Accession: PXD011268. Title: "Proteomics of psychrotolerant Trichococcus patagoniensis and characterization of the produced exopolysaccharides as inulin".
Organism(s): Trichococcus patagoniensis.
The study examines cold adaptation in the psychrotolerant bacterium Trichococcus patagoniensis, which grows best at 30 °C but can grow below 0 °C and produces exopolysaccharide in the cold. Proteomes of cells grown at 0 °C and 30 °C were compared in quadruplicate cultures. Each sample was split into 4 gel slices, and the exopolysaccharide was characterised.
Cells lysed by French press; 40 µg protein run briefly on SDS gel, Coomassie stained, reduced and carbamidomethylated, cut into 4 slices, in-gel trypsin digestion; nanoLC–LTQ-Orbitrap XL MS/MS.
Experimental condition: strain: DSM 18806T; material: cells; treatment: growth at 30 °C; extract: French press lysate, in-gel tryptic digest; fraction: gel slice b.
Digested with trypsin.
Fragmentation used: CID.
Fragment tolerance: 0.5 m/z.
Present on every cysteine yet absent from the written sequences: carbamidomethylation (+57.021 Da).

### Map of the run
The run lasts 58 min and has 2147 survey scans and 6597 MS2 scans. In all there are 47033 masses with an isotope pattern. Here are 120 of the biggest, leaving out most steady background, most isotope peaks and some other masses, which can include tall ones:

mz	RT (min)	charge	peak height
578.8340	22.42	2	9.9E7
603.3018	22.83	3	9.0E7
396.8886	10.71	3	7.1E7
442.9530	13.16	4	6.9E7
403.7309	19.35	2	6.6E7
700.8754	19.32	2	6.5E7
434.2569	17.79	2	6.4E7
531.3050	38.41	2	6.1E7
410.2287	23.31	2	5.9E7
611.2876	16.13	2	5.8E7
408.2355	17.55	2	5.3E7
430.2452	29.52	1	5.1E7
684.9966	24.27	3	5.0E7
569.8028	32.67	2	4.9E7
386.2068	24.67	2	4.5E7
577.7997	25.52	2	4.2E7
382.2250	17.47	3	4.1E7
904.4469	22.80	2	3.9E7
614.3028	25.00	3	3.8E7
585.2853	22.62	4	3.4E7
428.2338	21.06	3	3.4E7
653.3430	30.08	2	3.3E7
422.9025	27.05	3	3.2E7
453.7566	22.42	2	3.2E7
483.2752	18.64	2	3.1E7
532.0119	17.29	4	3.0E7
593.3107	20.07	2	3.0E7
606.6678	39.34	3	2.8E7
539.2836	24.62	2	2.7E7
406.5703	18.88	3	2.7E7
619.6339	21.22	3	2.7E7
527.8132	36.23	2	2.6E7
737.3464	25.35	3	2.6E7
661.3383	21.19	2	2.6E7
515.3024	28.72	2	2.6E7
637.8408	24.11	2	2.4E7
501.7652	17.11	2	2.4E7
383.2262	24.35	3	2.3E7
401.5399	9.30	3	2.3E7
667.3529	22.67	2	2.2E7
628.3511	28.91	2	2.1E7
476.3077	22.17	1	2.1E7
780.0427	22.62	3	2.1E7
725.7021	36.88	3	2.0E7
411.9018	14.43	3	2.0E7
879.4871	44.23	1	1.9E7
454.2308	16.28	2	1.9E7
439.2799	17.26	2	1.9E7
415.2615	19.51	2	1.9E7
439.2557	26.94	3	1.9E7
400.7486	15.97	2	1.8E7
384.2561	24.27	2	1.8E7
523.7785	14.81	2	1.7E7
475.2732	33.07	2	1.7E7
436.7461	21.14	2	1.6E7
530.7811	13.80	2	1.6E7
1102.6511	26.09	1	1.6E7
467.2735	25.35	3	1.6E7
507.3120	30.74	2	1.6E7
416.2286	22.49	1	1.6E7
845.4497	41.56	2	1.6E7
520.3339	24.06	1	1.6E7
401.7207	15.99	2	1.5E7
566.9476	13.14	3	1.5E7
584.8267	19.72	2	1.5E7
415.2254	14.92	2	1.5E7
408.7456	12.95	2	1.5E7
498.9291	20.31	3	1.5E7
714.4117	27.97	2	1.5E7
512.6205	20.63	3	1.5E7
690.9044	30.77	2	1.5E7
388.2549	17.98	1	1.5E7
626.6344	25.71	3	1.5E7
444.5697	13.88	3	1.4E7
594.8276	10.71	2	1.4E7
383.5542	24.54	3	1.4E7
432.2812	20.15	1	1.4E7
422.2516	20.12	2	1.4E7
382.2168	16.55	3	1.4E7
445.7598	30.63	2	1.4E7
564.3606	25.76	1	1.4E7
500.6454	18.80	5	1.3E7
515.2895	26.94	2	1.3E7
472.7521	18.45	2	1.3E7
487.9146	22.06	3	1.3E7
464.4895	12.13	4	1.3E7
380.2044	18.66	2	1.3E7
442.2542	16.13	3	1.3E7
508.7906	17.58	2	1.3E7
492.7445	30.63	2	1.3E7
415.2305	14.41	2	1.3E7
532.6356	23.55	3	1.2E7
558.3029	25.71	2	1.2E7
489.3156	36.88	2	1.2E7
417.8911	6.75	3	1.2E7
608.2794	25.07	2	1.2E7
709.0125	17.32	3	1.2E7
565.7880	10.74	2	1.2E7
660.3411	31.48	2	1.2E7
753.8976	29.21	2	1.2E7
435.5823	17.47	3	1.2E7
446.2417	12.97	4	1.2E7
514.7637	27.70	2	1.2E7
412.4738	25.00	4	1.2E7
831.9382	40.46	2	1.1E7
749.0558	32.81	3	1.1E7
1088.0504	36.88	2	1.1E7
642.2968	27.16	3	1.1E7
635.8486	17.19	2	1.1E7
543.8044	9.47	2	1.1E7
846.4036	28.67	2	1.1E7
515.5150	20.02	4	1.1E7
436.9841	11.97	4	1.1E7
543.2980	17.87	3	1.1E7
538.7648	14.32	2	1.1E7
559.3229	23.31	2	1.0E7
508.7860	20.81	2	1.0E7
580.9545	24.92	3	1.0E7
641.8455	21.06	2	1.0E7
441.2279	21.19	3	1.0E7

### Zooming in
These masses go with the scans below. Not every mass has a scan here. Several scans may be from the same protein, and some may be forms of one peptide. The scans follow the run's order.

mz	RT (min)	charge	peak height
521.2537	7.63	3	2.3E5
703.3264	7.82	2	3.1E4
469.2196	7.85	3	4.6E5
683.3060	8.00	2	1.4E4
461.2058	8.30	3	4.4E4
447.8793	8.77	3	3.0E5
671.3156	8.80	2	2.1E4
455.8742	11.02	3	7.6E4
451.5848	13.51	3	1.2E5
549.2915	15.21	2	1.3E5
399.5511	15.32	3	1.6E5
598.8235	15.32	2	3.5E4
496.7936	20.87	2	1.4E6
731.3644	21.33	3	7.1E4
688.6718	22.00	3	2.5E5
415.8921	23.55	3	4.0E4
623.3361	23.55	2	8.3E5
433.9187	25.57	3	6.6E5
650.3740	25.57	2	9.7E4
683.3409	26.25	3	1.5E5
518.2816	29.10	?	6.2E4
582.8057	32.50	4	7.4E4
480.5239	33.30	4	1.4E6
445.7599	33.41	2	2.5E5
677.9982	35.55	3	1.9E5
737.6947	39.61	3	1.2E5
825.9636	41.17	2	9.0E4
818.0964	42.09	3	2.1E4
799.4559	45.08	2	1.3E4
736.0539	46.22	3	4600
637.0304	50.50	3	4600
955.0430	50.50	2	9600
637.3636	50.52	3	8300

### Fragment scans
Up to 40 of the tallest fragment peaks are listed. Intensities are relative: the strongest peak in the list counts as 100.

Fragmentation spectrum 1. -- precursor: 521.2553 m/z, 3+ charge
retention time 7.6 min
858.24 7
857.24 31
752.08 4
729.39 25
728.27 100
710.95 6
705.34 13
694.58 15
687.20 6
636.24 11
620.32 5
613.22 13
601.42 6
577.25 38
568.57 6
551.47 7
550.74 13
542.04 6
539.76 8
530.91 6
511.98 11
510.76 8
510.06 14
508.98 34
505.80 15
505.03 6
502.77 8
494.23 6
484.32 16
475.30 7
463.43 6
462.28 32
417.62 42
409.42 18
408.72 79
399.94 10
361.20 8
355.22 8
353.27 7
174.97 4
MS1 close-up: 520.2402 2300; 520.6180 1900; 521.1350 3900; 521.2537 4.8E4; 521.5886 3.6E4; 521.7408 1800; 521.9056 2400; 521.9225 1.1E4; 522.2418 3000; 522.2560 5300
Peak identities: {"174.97": "y1 +R", "361.20": "y3 +GE", "462.28": "y4 +T", "577.25": "y5 +D", "705.34": "y6 +K", "353.27": "y6(2+)", "417.62": "y7(2+) +E", "475.30": "y8(2+) +D", "539.76": "y9(2+) +E", "355.22": "b3 +RVV", "484.32": "b4 +E", "613.22": "b5 +E", "728.27": "b6 +D", "550.74": "b9(2+) +EKD", "601.42": "b10(2+) +T", "408.72": "y7-H2O(2+)", "530.91": "y9-H2O(2+)", "694.58": "b12(2+) or y12-H2O(2+)", "463.43": "y4 isotope", "729.39": "b6 isotope"}
Proposed sequence: RVVEEDEKDTGER, secure, 99%
From: 3-dehydroquinate synthase (aroB, A0A2T5IN18)

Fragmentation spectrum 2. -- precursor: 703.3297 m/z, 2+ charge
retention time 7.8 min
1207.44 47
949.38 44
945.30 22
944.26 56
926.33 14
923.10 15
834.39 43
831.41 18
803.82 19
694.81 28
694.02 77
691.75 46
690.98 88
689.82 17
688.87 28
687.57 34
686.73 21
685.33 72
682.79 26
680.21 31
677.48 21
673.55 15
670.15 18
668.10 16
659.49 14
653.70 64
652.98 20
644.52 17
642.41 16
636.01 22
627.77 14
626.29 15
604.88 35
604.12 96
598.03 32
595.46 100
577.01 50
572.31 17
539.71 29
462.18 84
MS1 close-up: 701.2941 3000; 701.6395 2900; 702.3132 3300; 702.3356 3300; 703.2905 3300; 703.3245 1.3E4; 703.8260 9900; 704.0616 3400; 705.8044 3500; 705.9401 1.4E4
Relative to scan 1, the neutral mass is about 156.10 Da lighter. The peaks in common include scan 1's y4 and y9(2+). Moved by the same mass: scan 1's b6 to 572.31 (b5 here).
Peak identities: {"462.18": "y4", "834.39": "y7 +EKD", "949.38": "y8 +D", "539.71": "y9(2+) +E", "1207.44": "y10 +E", "604.12": "y10(2+)", "653.70": "y11(2+) +V", "572.31": "b5", "944.26": "b8 +EKD", "926.33": "b8-H2O", "694.02": "p-H2O(2+)", "945.30": "b8 isotope"}
Proposed sequence: VVEEDEKDTGER, secure, 99%
From: 3-dehydroquinate synthase (aroB, A0A2T5IN18)

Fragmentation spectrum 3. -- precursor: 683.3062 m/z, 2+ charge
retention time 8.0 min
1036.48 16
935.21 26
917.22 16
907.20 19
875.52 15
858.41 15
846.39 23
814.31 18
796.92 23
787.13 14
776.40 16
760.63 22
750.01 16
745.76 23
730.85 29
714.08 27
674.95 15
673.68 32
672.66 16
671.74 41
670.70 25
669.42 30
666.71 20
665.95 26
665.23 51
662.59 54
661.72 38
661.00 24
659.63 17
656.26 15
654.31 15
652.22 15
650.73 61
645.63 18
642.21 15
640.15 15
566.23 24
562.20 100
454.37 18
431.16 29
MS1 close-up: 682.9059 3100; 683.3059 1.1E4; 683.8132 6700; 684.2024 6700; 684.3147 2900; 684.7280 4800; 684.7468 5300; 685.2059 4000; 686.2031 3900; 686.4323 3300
Peak identities: {"431.16": "y3 +QQR", "907.20": "y8", "454.37": "y8(2+)", "1036.48": "y9 +E", "562.20": "y10(2+) +S", "935.21": "b9", "656.26": "y6-NH3", "917.22": "b9-H2O"}
Proposed sequence: EISEM[+15.9949]SGGQQQR, secure, 99%
From: Spermidine/putrescine import ATP-binding protein PotA (potA, A0A2T5IMT0)

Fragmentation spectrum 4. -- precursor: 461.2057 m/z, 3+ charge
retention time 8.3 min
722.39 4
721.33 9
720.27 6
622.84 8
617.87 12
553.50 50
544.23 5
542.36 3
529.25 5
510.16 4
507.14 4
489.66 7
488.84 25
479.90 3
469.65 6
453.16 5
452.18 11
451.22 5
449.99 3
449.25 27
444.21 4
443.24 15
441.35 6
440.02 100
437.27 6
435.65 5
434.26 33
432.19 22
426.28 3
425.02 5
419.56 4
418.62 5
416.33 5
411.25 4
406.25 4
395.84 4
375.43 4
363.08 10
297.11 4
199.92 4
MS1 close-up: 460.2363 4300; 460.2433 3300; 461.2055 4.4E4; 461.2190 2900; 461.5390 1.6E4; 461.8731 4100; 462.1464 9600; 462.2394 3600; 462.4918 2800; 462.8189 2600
Peak identities: {"363.08": "y3 +STR", "297.11": "y5(2+) +DD", "375.43": "y6(2+) +R", "432.19": "y7(2+) +N", "488.84": "y8(2+) +I", "553.50": "y9(2+) +E", "617.87": "y10(2+) +E", "406.25": "b3 +M[+15.9949]EE", "510.16": "b8(2+)"}
Proposed sequence: M[+15.9949]EEINRDDSTR, secure, 99%
From: Peptidoglycan-N-acetylmuramate O-acetyltransferase (C8U37_10926, A0A2T5IKB0)

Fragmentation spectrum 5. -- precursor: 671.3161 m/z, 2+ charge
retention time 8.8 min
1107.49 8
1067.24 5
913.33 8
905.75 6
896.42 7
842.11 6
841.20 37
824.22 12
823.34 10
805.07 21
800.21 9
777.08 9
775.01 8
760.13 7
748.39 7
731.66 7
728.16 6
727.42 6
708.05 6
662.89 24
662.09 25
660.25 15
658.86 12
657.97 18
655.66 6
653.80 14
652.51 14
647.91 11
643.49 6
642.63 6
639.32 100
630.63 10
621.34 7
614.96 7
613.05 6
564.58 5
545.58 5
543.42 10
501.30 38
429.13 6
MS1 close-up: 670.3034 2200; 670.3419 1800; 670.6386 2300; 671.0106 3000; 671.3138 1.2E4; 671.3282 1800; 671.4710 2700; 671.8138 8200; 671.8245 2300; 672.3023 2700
Peak identities: {"501.30": "y5", "913.33": "y9", "429.13": "b4", "728.16": "b7 +NGQ", "841.20": "b8 +I", "1067.24": "b10 +PE", "896.42": "y9-NH3", "823.34": "b8-H2O", "824.22": "b8-NH3", "662.09": "p-H2O(2+)", "842.11": "b8 isotope"}
Proposed sequence: SM[+15.9949]GHNGQIPEGAK, secure, 99%
From: 6-phospho-beta-glucosidase (C8U37_11658, A0A2T5IFV2)

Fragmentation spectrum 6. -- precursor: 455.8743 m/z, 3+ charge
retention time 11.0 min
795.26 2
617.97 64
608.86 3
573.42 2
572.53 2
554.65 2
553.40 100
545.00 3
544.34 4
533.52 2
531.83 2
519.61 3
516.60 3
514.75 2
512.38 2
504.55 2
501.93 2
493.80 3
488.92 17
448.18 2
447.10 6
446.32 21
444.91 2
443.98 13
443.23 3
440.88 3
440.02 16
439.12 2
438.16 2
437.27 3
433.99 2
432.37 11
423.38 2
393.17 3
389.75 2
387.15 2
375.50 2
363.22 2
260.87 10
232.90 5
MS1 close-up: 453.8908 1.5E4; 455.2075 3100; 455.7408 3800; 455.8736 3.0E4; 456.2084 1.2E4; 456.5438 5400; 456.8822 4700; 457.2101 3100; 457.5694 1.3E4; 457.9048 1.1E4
Against scan 4, this peptide measures about 15.99 Da lighter. Recurring here: scan 4's y3, y7(2+), y8(2+), y9(2+) and y10(2+).
Peak identities: {"363.22": "y3 +STR", "432.37": "y7(2+)", "488.92": "y8(2+) +I", "553.40": "y9(2+) +E", "617.97": "y10(2+) +E", "260.87": "b2 +ME", "387.15": "b6(2+)"}
Proposed sequence: MEEINRDDSTR, secure, 99%
From: Peptidoglycan-N-acetylmuramate O-acetyltransferase (C8U37_10926, A0A2T5IKB0)

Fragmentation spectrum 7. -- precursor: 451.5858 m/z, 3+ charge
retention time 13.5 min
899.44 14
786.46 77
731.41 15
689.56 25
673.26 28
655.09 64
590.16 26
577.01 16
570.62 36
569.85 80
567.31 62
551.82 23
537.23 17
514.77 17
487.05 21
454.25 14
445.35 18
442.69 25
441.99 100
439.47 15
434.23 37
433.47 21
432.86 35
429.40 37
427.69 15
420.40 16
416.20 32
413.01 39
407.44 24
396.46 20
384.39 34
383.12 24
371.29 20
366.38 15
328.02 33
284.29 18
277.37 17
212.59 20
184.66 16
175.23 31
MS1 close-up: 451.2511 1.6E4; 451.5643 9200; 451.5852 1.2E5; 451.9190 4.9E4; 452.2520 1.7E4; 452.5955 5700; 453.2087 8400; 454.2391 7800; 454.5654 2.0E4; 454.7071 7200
Peak identities: {"175.23": "y1 +R", "383.12": "y3 +AH", "454.25": "y4 +A", "567.31": "y5 +I", "284.29": "y5(2+)", "441.99": "y8(2+) +TTI", "673.26": "b6", "786.46": "b7 +I", "899.44": "b8 +I"}
Proposed sequence: RADQTTIIAAHR, secure, 99%
From: ATP-binding cassette subfamily B protein (C8U37_10919, A0A2T5IKA6)

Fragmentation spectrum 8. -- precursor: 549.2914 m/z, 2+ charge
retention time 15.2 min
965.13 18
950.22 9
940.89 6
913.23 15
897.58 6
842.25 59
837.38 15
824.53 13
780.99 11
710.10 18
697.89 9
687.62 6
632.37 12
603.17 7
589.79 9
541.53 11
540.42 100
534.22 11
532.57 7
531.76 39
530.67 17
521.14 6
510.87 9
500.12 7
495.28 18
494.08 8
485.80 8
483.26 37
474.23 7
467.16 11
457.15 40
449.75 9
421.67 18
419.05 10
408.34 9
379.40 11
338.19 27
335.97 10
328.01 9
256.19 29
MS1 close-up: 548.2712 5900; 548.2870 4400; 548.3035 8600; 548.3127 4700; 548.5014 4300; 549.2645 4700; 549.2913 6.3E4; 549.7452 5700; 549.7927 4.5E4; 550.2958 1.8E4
Peak identities: {"408.34": "y3 +FKN", "495.28": "y4 +S", "632.37": "y5 +H", "842.25": "y7 +PI", "421.67": "y7(2+)", "913.23": "y8 +A", "457.15": "y8(2+)", "256.19": "b3 +SPA", "603.17": "b6 +PIH", "837.38": "b8 +SF", "483.26": "b9(2+) +K", "540.42": "p-H2O(2+)"}
Proposed sequence: SPAPIHSFKN, secure, 99%
From: UPF0210 protein C8U37_111108 (C8U37_111108, A0A2T5IJL5)

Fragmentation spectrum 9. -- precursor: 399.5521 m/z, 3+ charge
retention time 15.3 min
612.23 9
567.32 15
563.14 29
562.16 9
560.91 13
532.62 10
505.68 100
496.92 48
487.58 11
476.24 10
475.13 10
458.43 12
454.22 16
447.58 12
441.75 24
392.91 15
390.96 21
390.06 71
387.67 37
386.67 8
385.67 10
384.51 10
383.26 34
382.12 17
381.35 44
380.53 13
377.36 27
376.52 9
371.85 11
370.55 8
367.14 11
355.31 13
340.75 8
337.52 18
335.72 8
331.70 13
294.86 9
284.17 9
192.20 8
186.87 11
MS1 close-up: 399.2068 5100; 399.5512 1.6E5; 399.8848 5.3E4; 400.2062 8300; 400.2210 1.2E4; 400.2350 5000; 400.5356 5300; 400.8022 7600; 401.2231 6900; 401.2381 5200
Against scan 7, this peptide measures about 156.10 Da lighter. The peaks in common include that scan's y3, y4, y5, y5(2+) and y8(2+).
Peak identities: {"383.26": "y3 +AHR", "454.22": "y4 +A", "567.32": "y5 +I", "284.17": "y5(2+)", "340.75": "y6(2+) +I", "441.75": "y8(2+) +TT", "505.68": "y9(2+) +Q"}
Proposed sequence: ADQTTIIAAHR, secure, 99%
From: ATP-binding cassette subfamily B protein (C8U37_10919, A0A2T5IKA6)

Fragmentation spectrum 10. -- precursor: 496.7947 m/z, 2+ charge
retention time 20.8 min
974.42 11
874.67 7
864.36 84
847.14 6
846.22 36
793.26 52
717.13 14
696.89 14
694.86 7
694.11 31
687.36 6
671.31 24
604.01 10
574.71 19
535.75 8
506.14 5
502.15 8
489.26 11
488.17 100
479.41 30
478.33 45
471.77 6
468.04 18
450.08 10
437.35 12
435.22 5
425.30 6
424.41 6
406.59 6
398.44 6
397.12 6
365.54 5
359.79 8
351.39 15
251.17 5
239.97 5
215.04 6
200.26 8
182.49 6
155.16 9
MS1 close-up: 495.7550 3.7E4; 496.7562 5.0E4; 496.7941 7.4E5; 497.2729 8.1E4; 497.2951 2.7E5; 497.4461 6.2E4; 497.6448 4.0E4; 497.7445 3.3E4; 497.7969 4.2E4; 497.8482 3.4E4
Peak identities: {"694.11": "y6", "793.26": "y7 +V", "397.12": "y7(2+)", "864.36": "y8 +A", "604.01": "b6", "717.13": "b7 +L", "846.22": "b8 +E", "847.14": "b8 isotope"}
Proposed sequence: KAVSAFLEK, secure, 99%
From: Aminotransferase (C8U37_11723, A0A2T5IF34)

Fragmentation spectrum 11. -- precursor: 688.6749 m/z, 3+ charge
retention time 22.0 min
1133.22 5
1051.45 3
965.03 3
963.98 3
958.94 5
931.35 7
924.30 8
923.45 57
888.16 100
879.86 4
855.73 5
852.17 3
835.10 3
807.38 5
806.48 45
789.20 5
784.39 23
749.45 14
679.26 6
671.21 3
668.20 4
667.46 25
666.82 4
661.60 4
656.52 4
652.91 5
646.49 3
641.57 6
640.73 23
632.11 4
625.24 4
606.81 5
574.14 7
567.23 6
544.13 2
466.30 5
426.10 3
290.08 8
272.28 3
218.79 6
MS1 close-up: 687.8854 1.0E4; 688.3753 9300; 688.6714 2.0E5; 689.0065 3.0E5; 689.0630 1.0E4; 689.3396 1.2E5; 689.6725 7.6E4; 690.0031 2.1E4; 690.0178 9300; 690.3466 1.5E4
Peak identities: {"574.14": "y5", "784.39": "y7 +PI", "606.81": "y11(2+)", "749.45": "y13(2+) +ER", "806.48": "y14(2+) +N", "888.16": "y15(2+) +Y", "923.45": "y16(2+) +A", "958.94": "y17(2+) +A", "218.79": "b2 +M[+15.9949]A", "290.08": "b3 +A", "852.17": "b7", "640.73": "b11(2+)", "789.20": "b14(2+) +PIS", "668.20": "a6"}
Proposed sequence: M[+15.9949]AAYNERPAIM[+15.9949]PISNPTR, secure, 99%
From: Malate dehydrogenase (Oxaloacetate-decarboxylating) (C8U37_1296, A0A2T5I980)

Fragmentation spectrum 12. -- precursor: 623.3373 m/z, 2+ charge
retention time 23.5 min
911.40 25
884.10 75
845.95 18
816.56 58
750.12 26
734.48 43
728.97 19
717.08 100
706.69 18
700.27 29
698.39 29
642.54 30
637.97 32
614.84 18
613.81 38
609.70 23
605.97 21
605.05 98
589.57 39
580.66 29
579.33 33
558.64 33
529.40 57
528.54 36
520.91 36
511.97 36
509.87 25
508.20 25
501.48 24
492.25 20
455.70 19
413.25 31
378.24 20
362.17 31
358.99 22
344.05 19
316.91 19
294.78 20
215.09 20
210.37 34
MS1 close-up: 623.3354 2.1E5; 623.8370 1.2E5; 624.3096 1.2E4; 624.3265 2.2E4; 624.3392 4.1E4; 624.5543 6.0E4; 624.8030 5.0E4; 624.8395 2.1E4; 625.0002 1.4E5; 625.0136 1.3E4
Peak identities: {"362.17": "y3 +SQK", "717.08": "y7", "816.56": "y8 +V", "316.91": "b3 +MGQ", "700.27": "b7", "344.05": "y3-H2O", "911.40": "y9-H2O", "529.40": "b5 or y10(2+)"}
Proposed sequence: MGQLVGNIASQK, probable, 90%
From: UPF0210 protein C8U37_111108 (C8U37_111108, A0A2T5IJL5)

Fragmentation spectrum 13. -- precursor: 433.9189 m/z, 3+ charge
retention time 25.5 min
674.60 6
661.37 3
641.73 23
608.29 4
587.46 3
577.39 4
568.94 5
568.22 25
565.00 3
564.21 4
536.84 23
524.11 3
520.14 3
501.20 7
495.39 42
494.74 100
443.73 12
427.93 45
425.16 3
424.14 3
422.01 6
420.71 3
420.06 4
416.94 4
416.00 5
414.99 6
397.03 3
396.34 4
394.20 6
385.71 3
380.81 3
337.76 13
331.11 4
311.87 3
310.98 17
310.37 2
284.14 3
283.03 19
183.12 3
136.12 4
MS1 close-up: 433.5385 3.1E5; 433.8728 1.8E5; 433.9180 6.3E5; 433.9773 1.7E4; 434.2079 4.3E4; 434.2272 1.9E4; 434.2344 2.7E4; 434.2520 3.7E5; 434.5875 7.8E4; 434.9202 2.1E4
Peak identities: {"587.46": "y5", "337.76": "y6(2+) +S", "394.20": "y7(2+) +I", "443.73": "y8(2+) +V", "536.84": "y10(2+) +AD", "495.39": "b5-H2O", "568.22": "b11-H2O(2+)", "427.93": "p-H2O(3+)"}
Proposed sequence: QVADVISGLNRK, secure, 99%
From: NADPH-dependent 2,4-dienoyl-CoA reductase/sulfur reductase-like enzyme (C8U37_10398, A0A2T5IPG5)

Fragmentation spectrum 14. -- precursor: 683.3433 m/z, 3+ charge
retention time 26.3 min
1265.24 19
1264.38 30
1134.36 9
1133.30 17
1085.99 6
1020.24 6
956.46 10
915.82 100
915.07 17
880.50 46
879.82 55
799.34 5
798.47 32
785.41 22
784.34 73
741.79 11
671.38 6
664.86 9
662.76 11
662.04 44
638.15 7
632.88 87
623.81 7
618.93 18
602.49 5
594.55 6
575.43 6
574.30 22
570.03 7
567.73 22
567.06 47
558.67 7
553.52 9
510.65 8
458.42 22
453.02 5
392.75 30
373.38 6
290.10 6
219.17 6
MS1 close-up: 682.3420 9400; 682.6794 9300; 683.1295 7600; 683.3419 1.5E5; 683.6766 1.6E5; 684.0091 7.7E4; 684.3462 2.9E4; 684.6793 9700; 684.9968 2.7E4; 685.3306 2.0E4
Relative to scan 11, this peptide measures about 15.99 Da lighter. Recurring here: that scan's b2, b3, y5 and y7. Moved by the same mass, divided by the ion's charge: that scan's b11(2+) to 632.88, y13(2+) to 741.79, y14(2+) to 798.47, y15(2+) to 879.82, y16(2+) to 915.82.
Peak identities: {"574.30": "y5", "784.34": "y7 +PI", "392.75": "y7(2+)", "458.42": "y8(2+) +M", "741.79": "y13(2+)", "798.47": "y14(2+) +N", "879.82": "y15(2+) +Y", "915.82": "y16(2+) +A", "219.17": "b2 +M[+15.9949]A", "290.10": "b3 +A", "453.02": "b4 +Y", "1020.24": "b9", "510.65": "b9(2+)", "1133.30": "b10 +I", "567.73": "b10(2+)", "1264.38": "b11 +M", "632.88": "b11(2+)", "623.81": "b11-H2O(2+)", "575.43": "y5 isotope", "785.41": "y7 isotope", "1134.36": "b10 isotope", "1265.24": "b11 isotope"}
Proposed sequence: M[+15.9949]AAYNERPAIMPISNPTR, secure, 99%
From: Malate dehydrogenase (Oxaloacetate-decarboxylating) (C8U37_1296, A0A2T5I980)

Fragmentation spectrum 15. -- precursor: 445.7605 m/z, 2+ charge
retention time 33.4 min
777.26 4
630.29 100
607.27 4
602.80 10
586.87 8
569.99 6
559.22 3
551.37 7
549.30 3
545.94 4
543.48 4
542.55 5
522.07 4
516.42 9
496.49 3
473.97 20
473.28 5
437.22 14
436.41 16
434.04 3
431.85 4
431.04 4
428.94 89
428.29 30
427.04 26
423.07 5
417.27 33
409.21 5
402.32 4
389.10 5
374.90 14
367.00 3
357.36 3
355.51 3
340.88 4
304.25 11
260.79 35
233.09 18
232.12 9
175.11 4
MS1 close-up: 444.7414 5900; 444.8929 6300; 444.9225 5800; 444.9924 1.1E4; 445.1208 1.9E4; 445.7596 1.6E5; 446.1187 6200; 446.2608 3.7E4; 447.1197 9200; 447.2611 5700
Peak identities: {"175.11": "y1 +R", "304.25": "y2 +E", "417.27": "y3 +L", "516.42": "y4 +V", "630.29": "y5 +N", "777.26": "y6 +F", "389.10": "y6(2+)", "260.79": "b2 +LF", "374.90": "b3 +N", "473.97": "b4 +V", "233.09": "a2", "559.22": "a5", "436.41": "p-H2O(2+)"}
Proposed sequence: LFNVLER, secure, 99%
From: ATP-binding cassette subfamily B protein (C8U37_10919, A0A2T5IKA6)

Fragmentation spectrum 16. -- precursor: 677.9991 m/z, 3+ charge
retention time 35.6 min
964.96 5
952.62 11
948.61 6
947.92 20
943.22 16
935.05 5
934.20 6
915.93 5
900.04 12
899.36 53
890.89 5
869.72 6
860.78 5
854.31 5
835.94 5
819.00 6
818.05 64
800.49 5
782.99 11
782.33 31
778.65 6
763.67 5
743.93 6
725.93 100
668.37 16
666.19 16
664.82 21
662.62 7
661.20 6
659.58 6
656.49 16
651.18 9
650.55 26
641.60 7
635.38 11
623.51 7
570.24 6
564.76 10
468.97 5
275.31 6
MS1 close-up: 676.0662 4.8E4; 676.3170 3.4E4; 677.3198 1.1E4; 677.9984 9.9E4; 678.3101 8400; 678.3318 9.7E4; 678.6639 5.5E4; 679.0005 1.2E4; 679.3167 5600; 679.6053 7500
Peak identities: {"725.93": "y13(2+)", "782.33": "y14(2+) +L", "818.05": "y15(2+) +A", "943.22": "y17(2+) +SY", "651.18": "b6-H2O", "899.36": "b8 or y16(2+)"}
Proposed sequence: M[+15.9949]SYALSTEM[+15.9949]VAEAAERLK, probable, 90%
From: Aminotransferase (C8U37_11723, A0A2T5IF34)

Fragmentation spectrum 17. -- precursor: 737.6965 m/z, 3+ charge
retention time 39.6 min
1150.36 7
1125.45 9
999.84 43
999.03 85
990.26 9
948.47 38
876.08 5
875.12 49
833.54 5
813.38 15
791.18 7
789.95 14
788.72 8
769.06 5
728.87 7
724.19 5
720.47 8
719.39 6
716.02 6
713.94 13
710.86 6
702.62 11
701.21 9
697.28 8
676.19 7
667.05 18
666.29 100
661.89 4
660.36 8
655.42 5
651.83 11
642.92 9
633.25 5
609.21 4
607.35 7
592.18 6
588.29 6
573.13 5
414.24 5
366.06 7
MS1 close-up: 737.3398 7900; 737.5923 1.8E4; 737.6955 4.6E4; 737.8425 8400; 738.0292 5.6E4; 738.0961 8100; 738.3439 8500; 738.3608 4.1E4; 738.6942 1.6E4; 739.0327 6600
Peak identities: {"990.26": "y9", "1150.36": "y10 +C", "789.95": "y14(2+)", "875.12": "y16(2+) +GI", "948.47": "y17(2+) +M[+15.9949]", "999.03": "y18(2+) +T", "666.29": "y18(3+)"}
Proposed sequence: TITM[+15.9949]GISLLDCIDSDGEKAR, probable, 90%
From: UPF0210 protein C8U37_111108 (C8U37_111108, A0A2T5IJL5)

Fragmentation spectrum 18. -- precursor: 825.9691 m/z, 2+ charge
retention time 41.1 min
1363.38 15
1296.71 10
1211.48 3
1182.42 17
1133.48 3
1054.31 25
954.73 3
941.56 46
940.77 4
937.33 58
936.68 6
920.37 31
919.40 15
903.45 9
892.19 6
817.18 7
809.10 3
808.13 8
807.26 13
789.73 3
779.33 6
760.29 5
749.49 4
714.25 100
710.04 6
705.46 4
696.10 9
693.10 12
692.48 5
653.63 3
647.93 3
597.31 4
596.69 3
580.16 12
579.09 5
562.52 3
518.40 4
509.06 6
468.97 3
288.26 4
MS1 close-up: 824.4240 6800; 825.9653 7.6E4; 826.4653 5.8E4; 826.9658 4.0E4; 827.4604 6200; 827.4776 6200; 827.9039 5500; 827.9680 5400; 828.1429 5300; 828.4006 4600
Peak identities: {"714.25": "y6", "941.56": "y8 +NI", "1054.31": "y9 +I", "1182.42": "y11 +GA", "1296.71": "y12 +N", "705.46": "y13(2+) +L", "468.97": "b5", "597.31": "b7 +GA", "710.04": "b8 +I", "937.33": "b10 +NI", "1133.48": "b12 +PV", "1363.38": "b14 +DD", "760.29": "y15-H2O(2+)", "509.06": "b6-NH3", "579.09": "b7-H2O", "580.16": "b7-NH3", "693.10": "b8-NH3", "807.26": "b9-NH3", "919.40": "b10-H2O", "920.37": "b10-NH3", "696.10": "y6-H2O or y13-H2O(2+)", "808.13": "b9-NH3 isotope"}
Proposed sequence: LGALNGAINIPVDDLR, secure, 99%
From: NADPH-dependent 2,4-dienoyl-CoA reductase/sulfur reductase-like enzyme (C8U37_10398, A0A2T5IPG5)

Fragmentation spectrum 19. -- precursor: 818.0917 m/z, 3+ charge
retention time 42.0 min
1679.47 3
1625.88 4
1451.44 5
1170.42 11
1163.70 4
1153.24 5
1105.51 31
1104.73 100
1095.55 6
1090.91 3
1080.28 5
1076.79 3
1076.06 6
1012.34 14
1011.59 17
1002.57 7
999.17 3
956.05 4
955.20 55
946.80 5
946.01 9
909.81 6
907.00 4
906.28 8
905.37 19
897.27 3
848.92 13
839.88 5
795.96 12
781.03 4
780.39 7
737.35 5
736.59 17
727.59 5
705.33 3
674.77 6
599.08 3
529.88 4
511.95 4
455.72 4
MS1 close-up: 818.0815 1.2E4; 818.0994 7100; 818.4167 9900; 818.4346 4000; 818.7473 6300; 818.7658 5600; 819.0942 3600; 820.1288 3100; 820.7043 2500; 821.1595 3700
Peak identities: {"1095.55": "y10", "599.08": "y11(2+) +T", "727.59": "y13(2+) +EK", "1625.88": "y15 +TA", "848.92": "y16(2+) +A", "905.37": "y17(2+) +L", "955.20": "y18(2+) +V", "1011.59": "y19(2+) +I", "674.77": "y19(3+)", "1076.06": "y20(2+) +E", "1104.73": "y21(2+) +G", "1170.42": "y22(2+) +M", "839.88": "y16-H2O(2+)", "946.01": "y18-H2O(2+)", "1002.57": "y19-H2O(2+)"}
Proposed sequence: LMGEIVLATAEKTADRNGFGCAK, secure, 99%
From: UPF0210 protein C8U37_111108 (C8U37_111108, A0A2T5IJL5)

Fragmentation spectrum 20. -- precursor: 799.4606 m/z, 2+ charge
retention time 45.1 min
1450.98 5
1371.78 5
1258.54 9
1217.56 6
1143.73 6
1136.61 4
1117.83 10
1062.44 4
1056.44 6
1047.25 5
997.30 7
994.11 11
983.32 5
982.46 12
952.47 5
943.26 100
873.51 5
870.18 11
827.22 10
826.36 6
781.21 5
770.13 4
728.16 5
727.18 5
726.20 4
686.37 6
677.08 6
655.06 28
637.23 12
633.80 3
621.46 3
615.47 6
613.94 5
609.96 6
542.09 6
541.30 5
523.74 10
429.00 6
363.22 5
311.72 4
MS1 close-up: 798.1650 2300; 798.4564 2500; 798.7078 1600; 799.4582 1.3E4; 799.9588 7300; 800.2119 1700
Peak identities: {"363.22": "y3 +TDK", "943.26": "y9", "1056.44": "y10 +I", "1258.54": "y12 +DS", "1371.78": "y13 +I", "686.37": "y13(2+)", "542.09": "b5", "655.06": "b6 +I", "952.47": "b9 +PEA", "1136.61": "b11 +LA", "637.23": "b6-H2O", "1217.56": "b12-H2O"}
Proposed sequence: ILIDSIPEALAVTDK, secure, 99%
From: UPF0210 protein C8U37_111108 (C8U37_111108, A0A2T5IJL5)

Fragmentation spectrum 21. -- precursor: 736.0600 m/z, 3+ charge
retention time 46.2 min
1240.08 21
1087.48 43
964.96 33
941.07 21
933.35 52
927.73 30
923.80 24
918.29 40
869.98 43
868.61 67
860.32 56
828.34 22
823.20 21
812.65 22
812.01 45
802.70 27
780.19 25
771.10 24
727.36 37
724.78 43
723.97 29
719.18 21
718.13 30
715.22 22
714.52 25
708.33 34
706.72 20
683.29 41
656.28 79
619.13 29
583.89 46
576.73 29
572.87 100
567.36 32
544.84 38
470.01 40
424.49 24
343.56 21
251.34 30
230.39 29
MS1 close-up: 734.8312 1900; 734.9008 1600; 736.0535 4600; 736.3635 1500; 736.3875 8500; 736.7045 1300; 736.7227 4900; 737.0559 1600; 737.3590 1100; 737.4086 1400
Peak identities: {"576.73": "y10(2+)", "812.01": "y14(2+)", "933.35": "y16(2+) +QN", "828.34": "b7", "706.72": "b13(2+)", "780.19": "b14(2+) +F", "567.36": "b5-NH3 or y10-H2O(2+)"}
Proposed sequence: DLLQNPFLNKGTAFTLEER, probable, 90%
From: Malate dehydrogenase (Oxaloacetate-decarboxylating) (C8U37_1296, A0A2T5I980)

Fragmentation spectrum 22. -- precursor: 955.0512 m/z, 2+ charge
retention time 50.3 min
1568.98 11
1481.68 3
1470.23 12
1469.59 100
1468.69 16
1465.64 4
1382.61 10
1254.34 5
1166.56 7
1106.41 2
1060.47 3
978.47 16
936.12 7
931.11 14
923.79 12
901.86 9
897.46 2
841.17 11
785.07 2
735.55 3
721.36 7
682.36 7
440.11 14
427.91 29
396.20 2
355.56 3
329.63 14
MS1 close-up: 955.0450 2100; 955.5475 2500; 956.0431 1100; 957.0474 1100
Peak identities: {"427.91": "y4", "931.11": "y9", "1060.47": "y10 +E", "1469.59": "y14", "735.55": "y14(2+)", "1568.98": "y15 +V", "785.07": "y15(2+)", "841.17": "y16(2+) +L", "440.11": "b4", "721.36": "b7 +PAL", "978.47": "b9 +QE", "1106.41": "b11 +AG", "1382.61": "b13 +FE", "1481.68": "b14 +V"}
Proposed sequence: NILVPALQEAGFEVPALK, secure, 99%
From: Aminotransferase (C8U37_11723, A0A2T5IF34)

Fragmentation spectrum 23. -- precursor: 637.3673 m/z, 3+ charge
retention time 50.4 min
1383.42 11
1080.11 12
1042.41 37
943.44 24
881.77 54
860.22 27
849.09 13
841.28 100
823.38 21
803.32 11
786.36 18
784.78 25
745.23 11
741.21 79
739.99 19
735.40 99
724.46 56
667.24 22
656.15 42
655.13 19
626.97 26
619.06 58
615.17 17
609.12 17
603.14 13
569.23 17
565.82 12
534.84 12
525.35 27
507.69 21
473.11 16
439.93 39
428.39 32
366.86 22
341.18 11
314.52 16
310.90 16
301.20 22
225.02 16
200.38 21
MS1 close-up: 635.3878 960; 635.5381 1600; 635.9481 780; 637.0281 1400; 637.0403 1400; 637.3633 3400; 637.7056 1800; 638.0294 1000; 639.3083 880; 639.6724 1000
Peak identities: {"428.39": "y4", "656.15": "y6 +EV", "803.32": "y7 +F", "860.22": "y8 +G", "735.40": "y14(2+)", "784.78": "y15(2+) +V", "841.28": "y16(2+) +L", "341.18": "b3 +NIL", "439.93": "b4 +V", "849.09": "b8", "525.35": "b10(2+) +EA", "626.97": "b12(2+) +GF", "741.21": "b14(2+) +EV", "881.77": "b17(2+) +PAL", "786.36": "y7-NH3"}
Proposed sequence: NILVPALQEAGFEVPALK isolated at M+1, probable, 90%
From: Aminotransferase (C8U37_11723, A0A2T5IF34)

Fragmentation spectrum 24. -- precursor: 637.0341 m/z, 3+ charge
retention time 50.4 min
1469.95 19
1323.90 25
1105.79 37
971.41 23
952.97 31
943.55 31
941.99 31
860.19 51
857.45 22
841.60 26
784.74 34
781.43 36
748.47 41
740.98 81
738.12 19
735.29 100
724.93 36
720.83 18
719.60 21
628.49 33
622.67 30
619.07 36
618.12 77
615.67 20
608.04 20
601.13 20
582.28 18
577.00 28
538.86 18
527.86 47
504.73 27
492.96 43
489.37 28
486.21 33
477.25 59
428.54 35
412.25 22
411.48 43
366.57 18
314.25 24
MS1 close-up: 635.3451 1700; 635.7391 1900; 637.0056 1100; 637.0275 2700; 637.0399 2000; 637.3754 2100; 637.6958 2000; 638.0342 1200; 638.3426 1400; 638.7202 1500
Same neutral mass as scan 22, at another charge and at about the same time. Recurring here: that scan's y14, y14(2+), y15(2+) and y16(2+).
Peak identities: {"428.54": "y4", "860.19": "y8", "1469.95": "y14", "735.29": "y14(2+)", "784.74": "y15(2+) +V", "841.60": "y16(2+) +L", "314.25": "y3-NH3"}
Proposed sequence: NILVPALQEAGFEVPALK, probable, 90%
From: Aminotransferase (C8U37_11723, A0A2T5IF34)

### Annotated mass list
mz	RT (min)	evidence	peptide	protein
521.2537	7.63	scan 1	RVVEEDEKDTGER	aroB
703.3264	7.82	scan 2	VVEEDEKDTGER	aroB
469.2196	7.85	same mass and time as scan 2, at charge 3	VVEEDEKDTGER	aroB
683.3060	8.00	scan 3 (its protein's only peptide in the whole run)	EISEM[+15.9949]SGGQQQR	potA (rests on one peptide)
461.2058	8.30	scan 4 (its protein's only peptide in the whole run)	M[+15.9949]EEINRDDSTR	Peptidoglycan-N-acetylmuramate O-acetyltransferase (A0A2T5IKB0) (rests on one peptide)
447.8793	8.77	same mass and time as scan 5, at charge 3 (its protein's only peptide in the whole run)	SM[+15.9949]GHNGQIPEGAK	6-phospho-beta-glucosidase (A0A2T5IFV2) (rests on one peptide)
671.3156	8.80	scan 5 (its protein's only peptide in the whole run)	SM[+15.9949]GHNGQIPEGAK	6-phospho-beta-glucosidase (A0A2T5IFV2) (rests on one peptide)
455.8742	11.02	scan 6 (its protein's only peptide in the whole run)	MEEINRDDSTR	Peptidoglycan-N-acetylmuramate O-acetyltransferase (A0A2T5IKB0) (rests on one peptide)
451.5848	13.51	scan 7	RADQTTIIAAHR	ATP-binding cassette subfamily B protein (A0A2T5IKA6)
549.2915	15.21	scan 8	SPAPIHSFKN	UPF0210 protein C8U37_111108 (A0A2T5IJL5)
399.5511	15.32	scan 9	ADQTTIIAAHR	ATP-binding cassette subfamily B protein (A0A2T5IKA6)
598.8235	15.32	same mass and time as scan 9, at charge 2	ADQTTIIAAHR	ATP-binding cassette subfamily B protein (A0A2T5IKA6)
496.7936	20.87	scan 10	KAVSAFLEK	Aminotransferase (A0A2T5IF34)
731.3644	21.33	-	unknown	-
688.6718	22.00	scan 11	M[+15.9949]AAYNERPAIM[+15.9949]PISNPTR	Malate dehydrogenase (Oxaloacetate-decarboxylating) (A0A2T5I980)
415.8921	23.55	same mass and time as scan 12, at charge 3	MGQLVGNIASQK	UPF0210 protein C8U37_111108 (A0A2T5IJL5)
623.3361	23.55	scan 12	MGQLVGNIASQK	UPF0210 protein C8U37_111108 (A0A2T5IJL5)
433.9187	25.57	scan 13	QVADVISGLNRK	NADPH-dependent 2,4-dienoyl-CoA reductase/sulfur reductase-like enzyme (A0A2T5IPG5)
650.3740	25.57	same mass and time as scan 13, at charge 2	QVADVISGLNRK	NADPH-dependent 2,4-dienoyl-CoA reductase/sulfur reductase-like enzyme (A0A2T5IPG5)
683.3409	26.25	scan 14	M[+15.9949]AAYNERPAIMPISNPTR	Malate dehydrogenase (Oxaloacetate-decarboxylating) (A0A2T5I980)
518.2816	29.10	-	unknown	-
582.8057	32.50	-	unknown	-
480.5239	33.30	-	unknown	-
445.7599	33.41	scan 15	LFNVLER	ATP-binding cassette subfamily B protein (A0A2T5IKA6)
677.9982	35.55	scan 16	M[+15.9949]SYALSTEM[+15.9949]VAEAAERLK	Aminotransferase (A0A2T5IF34)
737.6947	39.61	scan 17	TITM[+15.9949]GISLLDCIDSDGEKAR	UPF0210 protein C8U37_111108 (A0A2T5IJL5)
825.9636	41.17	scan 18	LGALNGAINIPVDDLR	NADPH-dependent 2,4-dienoyl-CoA reductase/sulfur reductase-like enzyme (A0A2T5IPG5)
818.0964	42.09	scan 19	LMGEIVLATAEKTADRNGFGCAK	UPF0210 protein C8U37_111108 (A0A2T5IJL5)
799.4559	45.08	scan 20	ILIDSIPEALAVTDK	UPF0210 protein C8U37_111108 (A0A2T5IJL5)
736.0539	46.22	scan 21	DLLQNPFLNKGTAFTLEER	Malate dehydrogenase (Oxaloacetate-decarboxylating) (A0A2T5I980)
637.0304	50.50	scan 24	NILVPALQEAGFEVPALK	Aminotransferase (A0A2T5IF34)
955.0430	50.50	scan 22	NILVPALQEAGFEVPALK	Aminotransferase (A0A2T5IF34)
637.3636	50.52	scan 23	NILVPALQEAGFEVPALK isolated at M+1	Aminotransferase (A0A2T5IF34)

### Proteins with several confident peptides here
- Scans 1 and 2: 2 peptides of 3-dehydroquinate synthase (aroB, A0A2T5IN18). These scans cover residues 227-239 of its 357 residues.
- Scans 7, 9 and 15: 3 peptides of ATP-binding cassette subfamily B protein (C8U37_10919, A0A2T5IKA6). These scans cover residues 297-303 and 520-531 of its 584 residues.
- Scans 8, 12, 17, 19 and 20: 5 peptides of UPF0210 protein C8U37_111108 (C8U37_111108, A0A2T5IJL5). These scans cover residues 23-42, 129-143, 164-186, 253-264 and 443-452 of its 452 residues.
- Scans 10, 16, 22, 23 and 24: 3 peptides of Aminotransferase (C8U37_11723, A0A2T5IF34). These scans cover residues 72-80, 297-314 and 362-379 of its 385 residues.
- Scans 11, 14 and 21: 2 peptides of Malate dehydrogenase (Oxaloacetate-decarboxylating) (C8U37_1296, A0A2T5I980). These scans cover residues 8-26 and 392-409 of its 543 residues.
- Scans 13 and 18: 2 peptides of NADPH-dependent 2,4-dienoyl-CoA reductase/sulfur reductase-like enzyme (C8U37_10398, A0A2T5IPG5). These scans cover residues 308-319 and 480-495 of its 551 residues.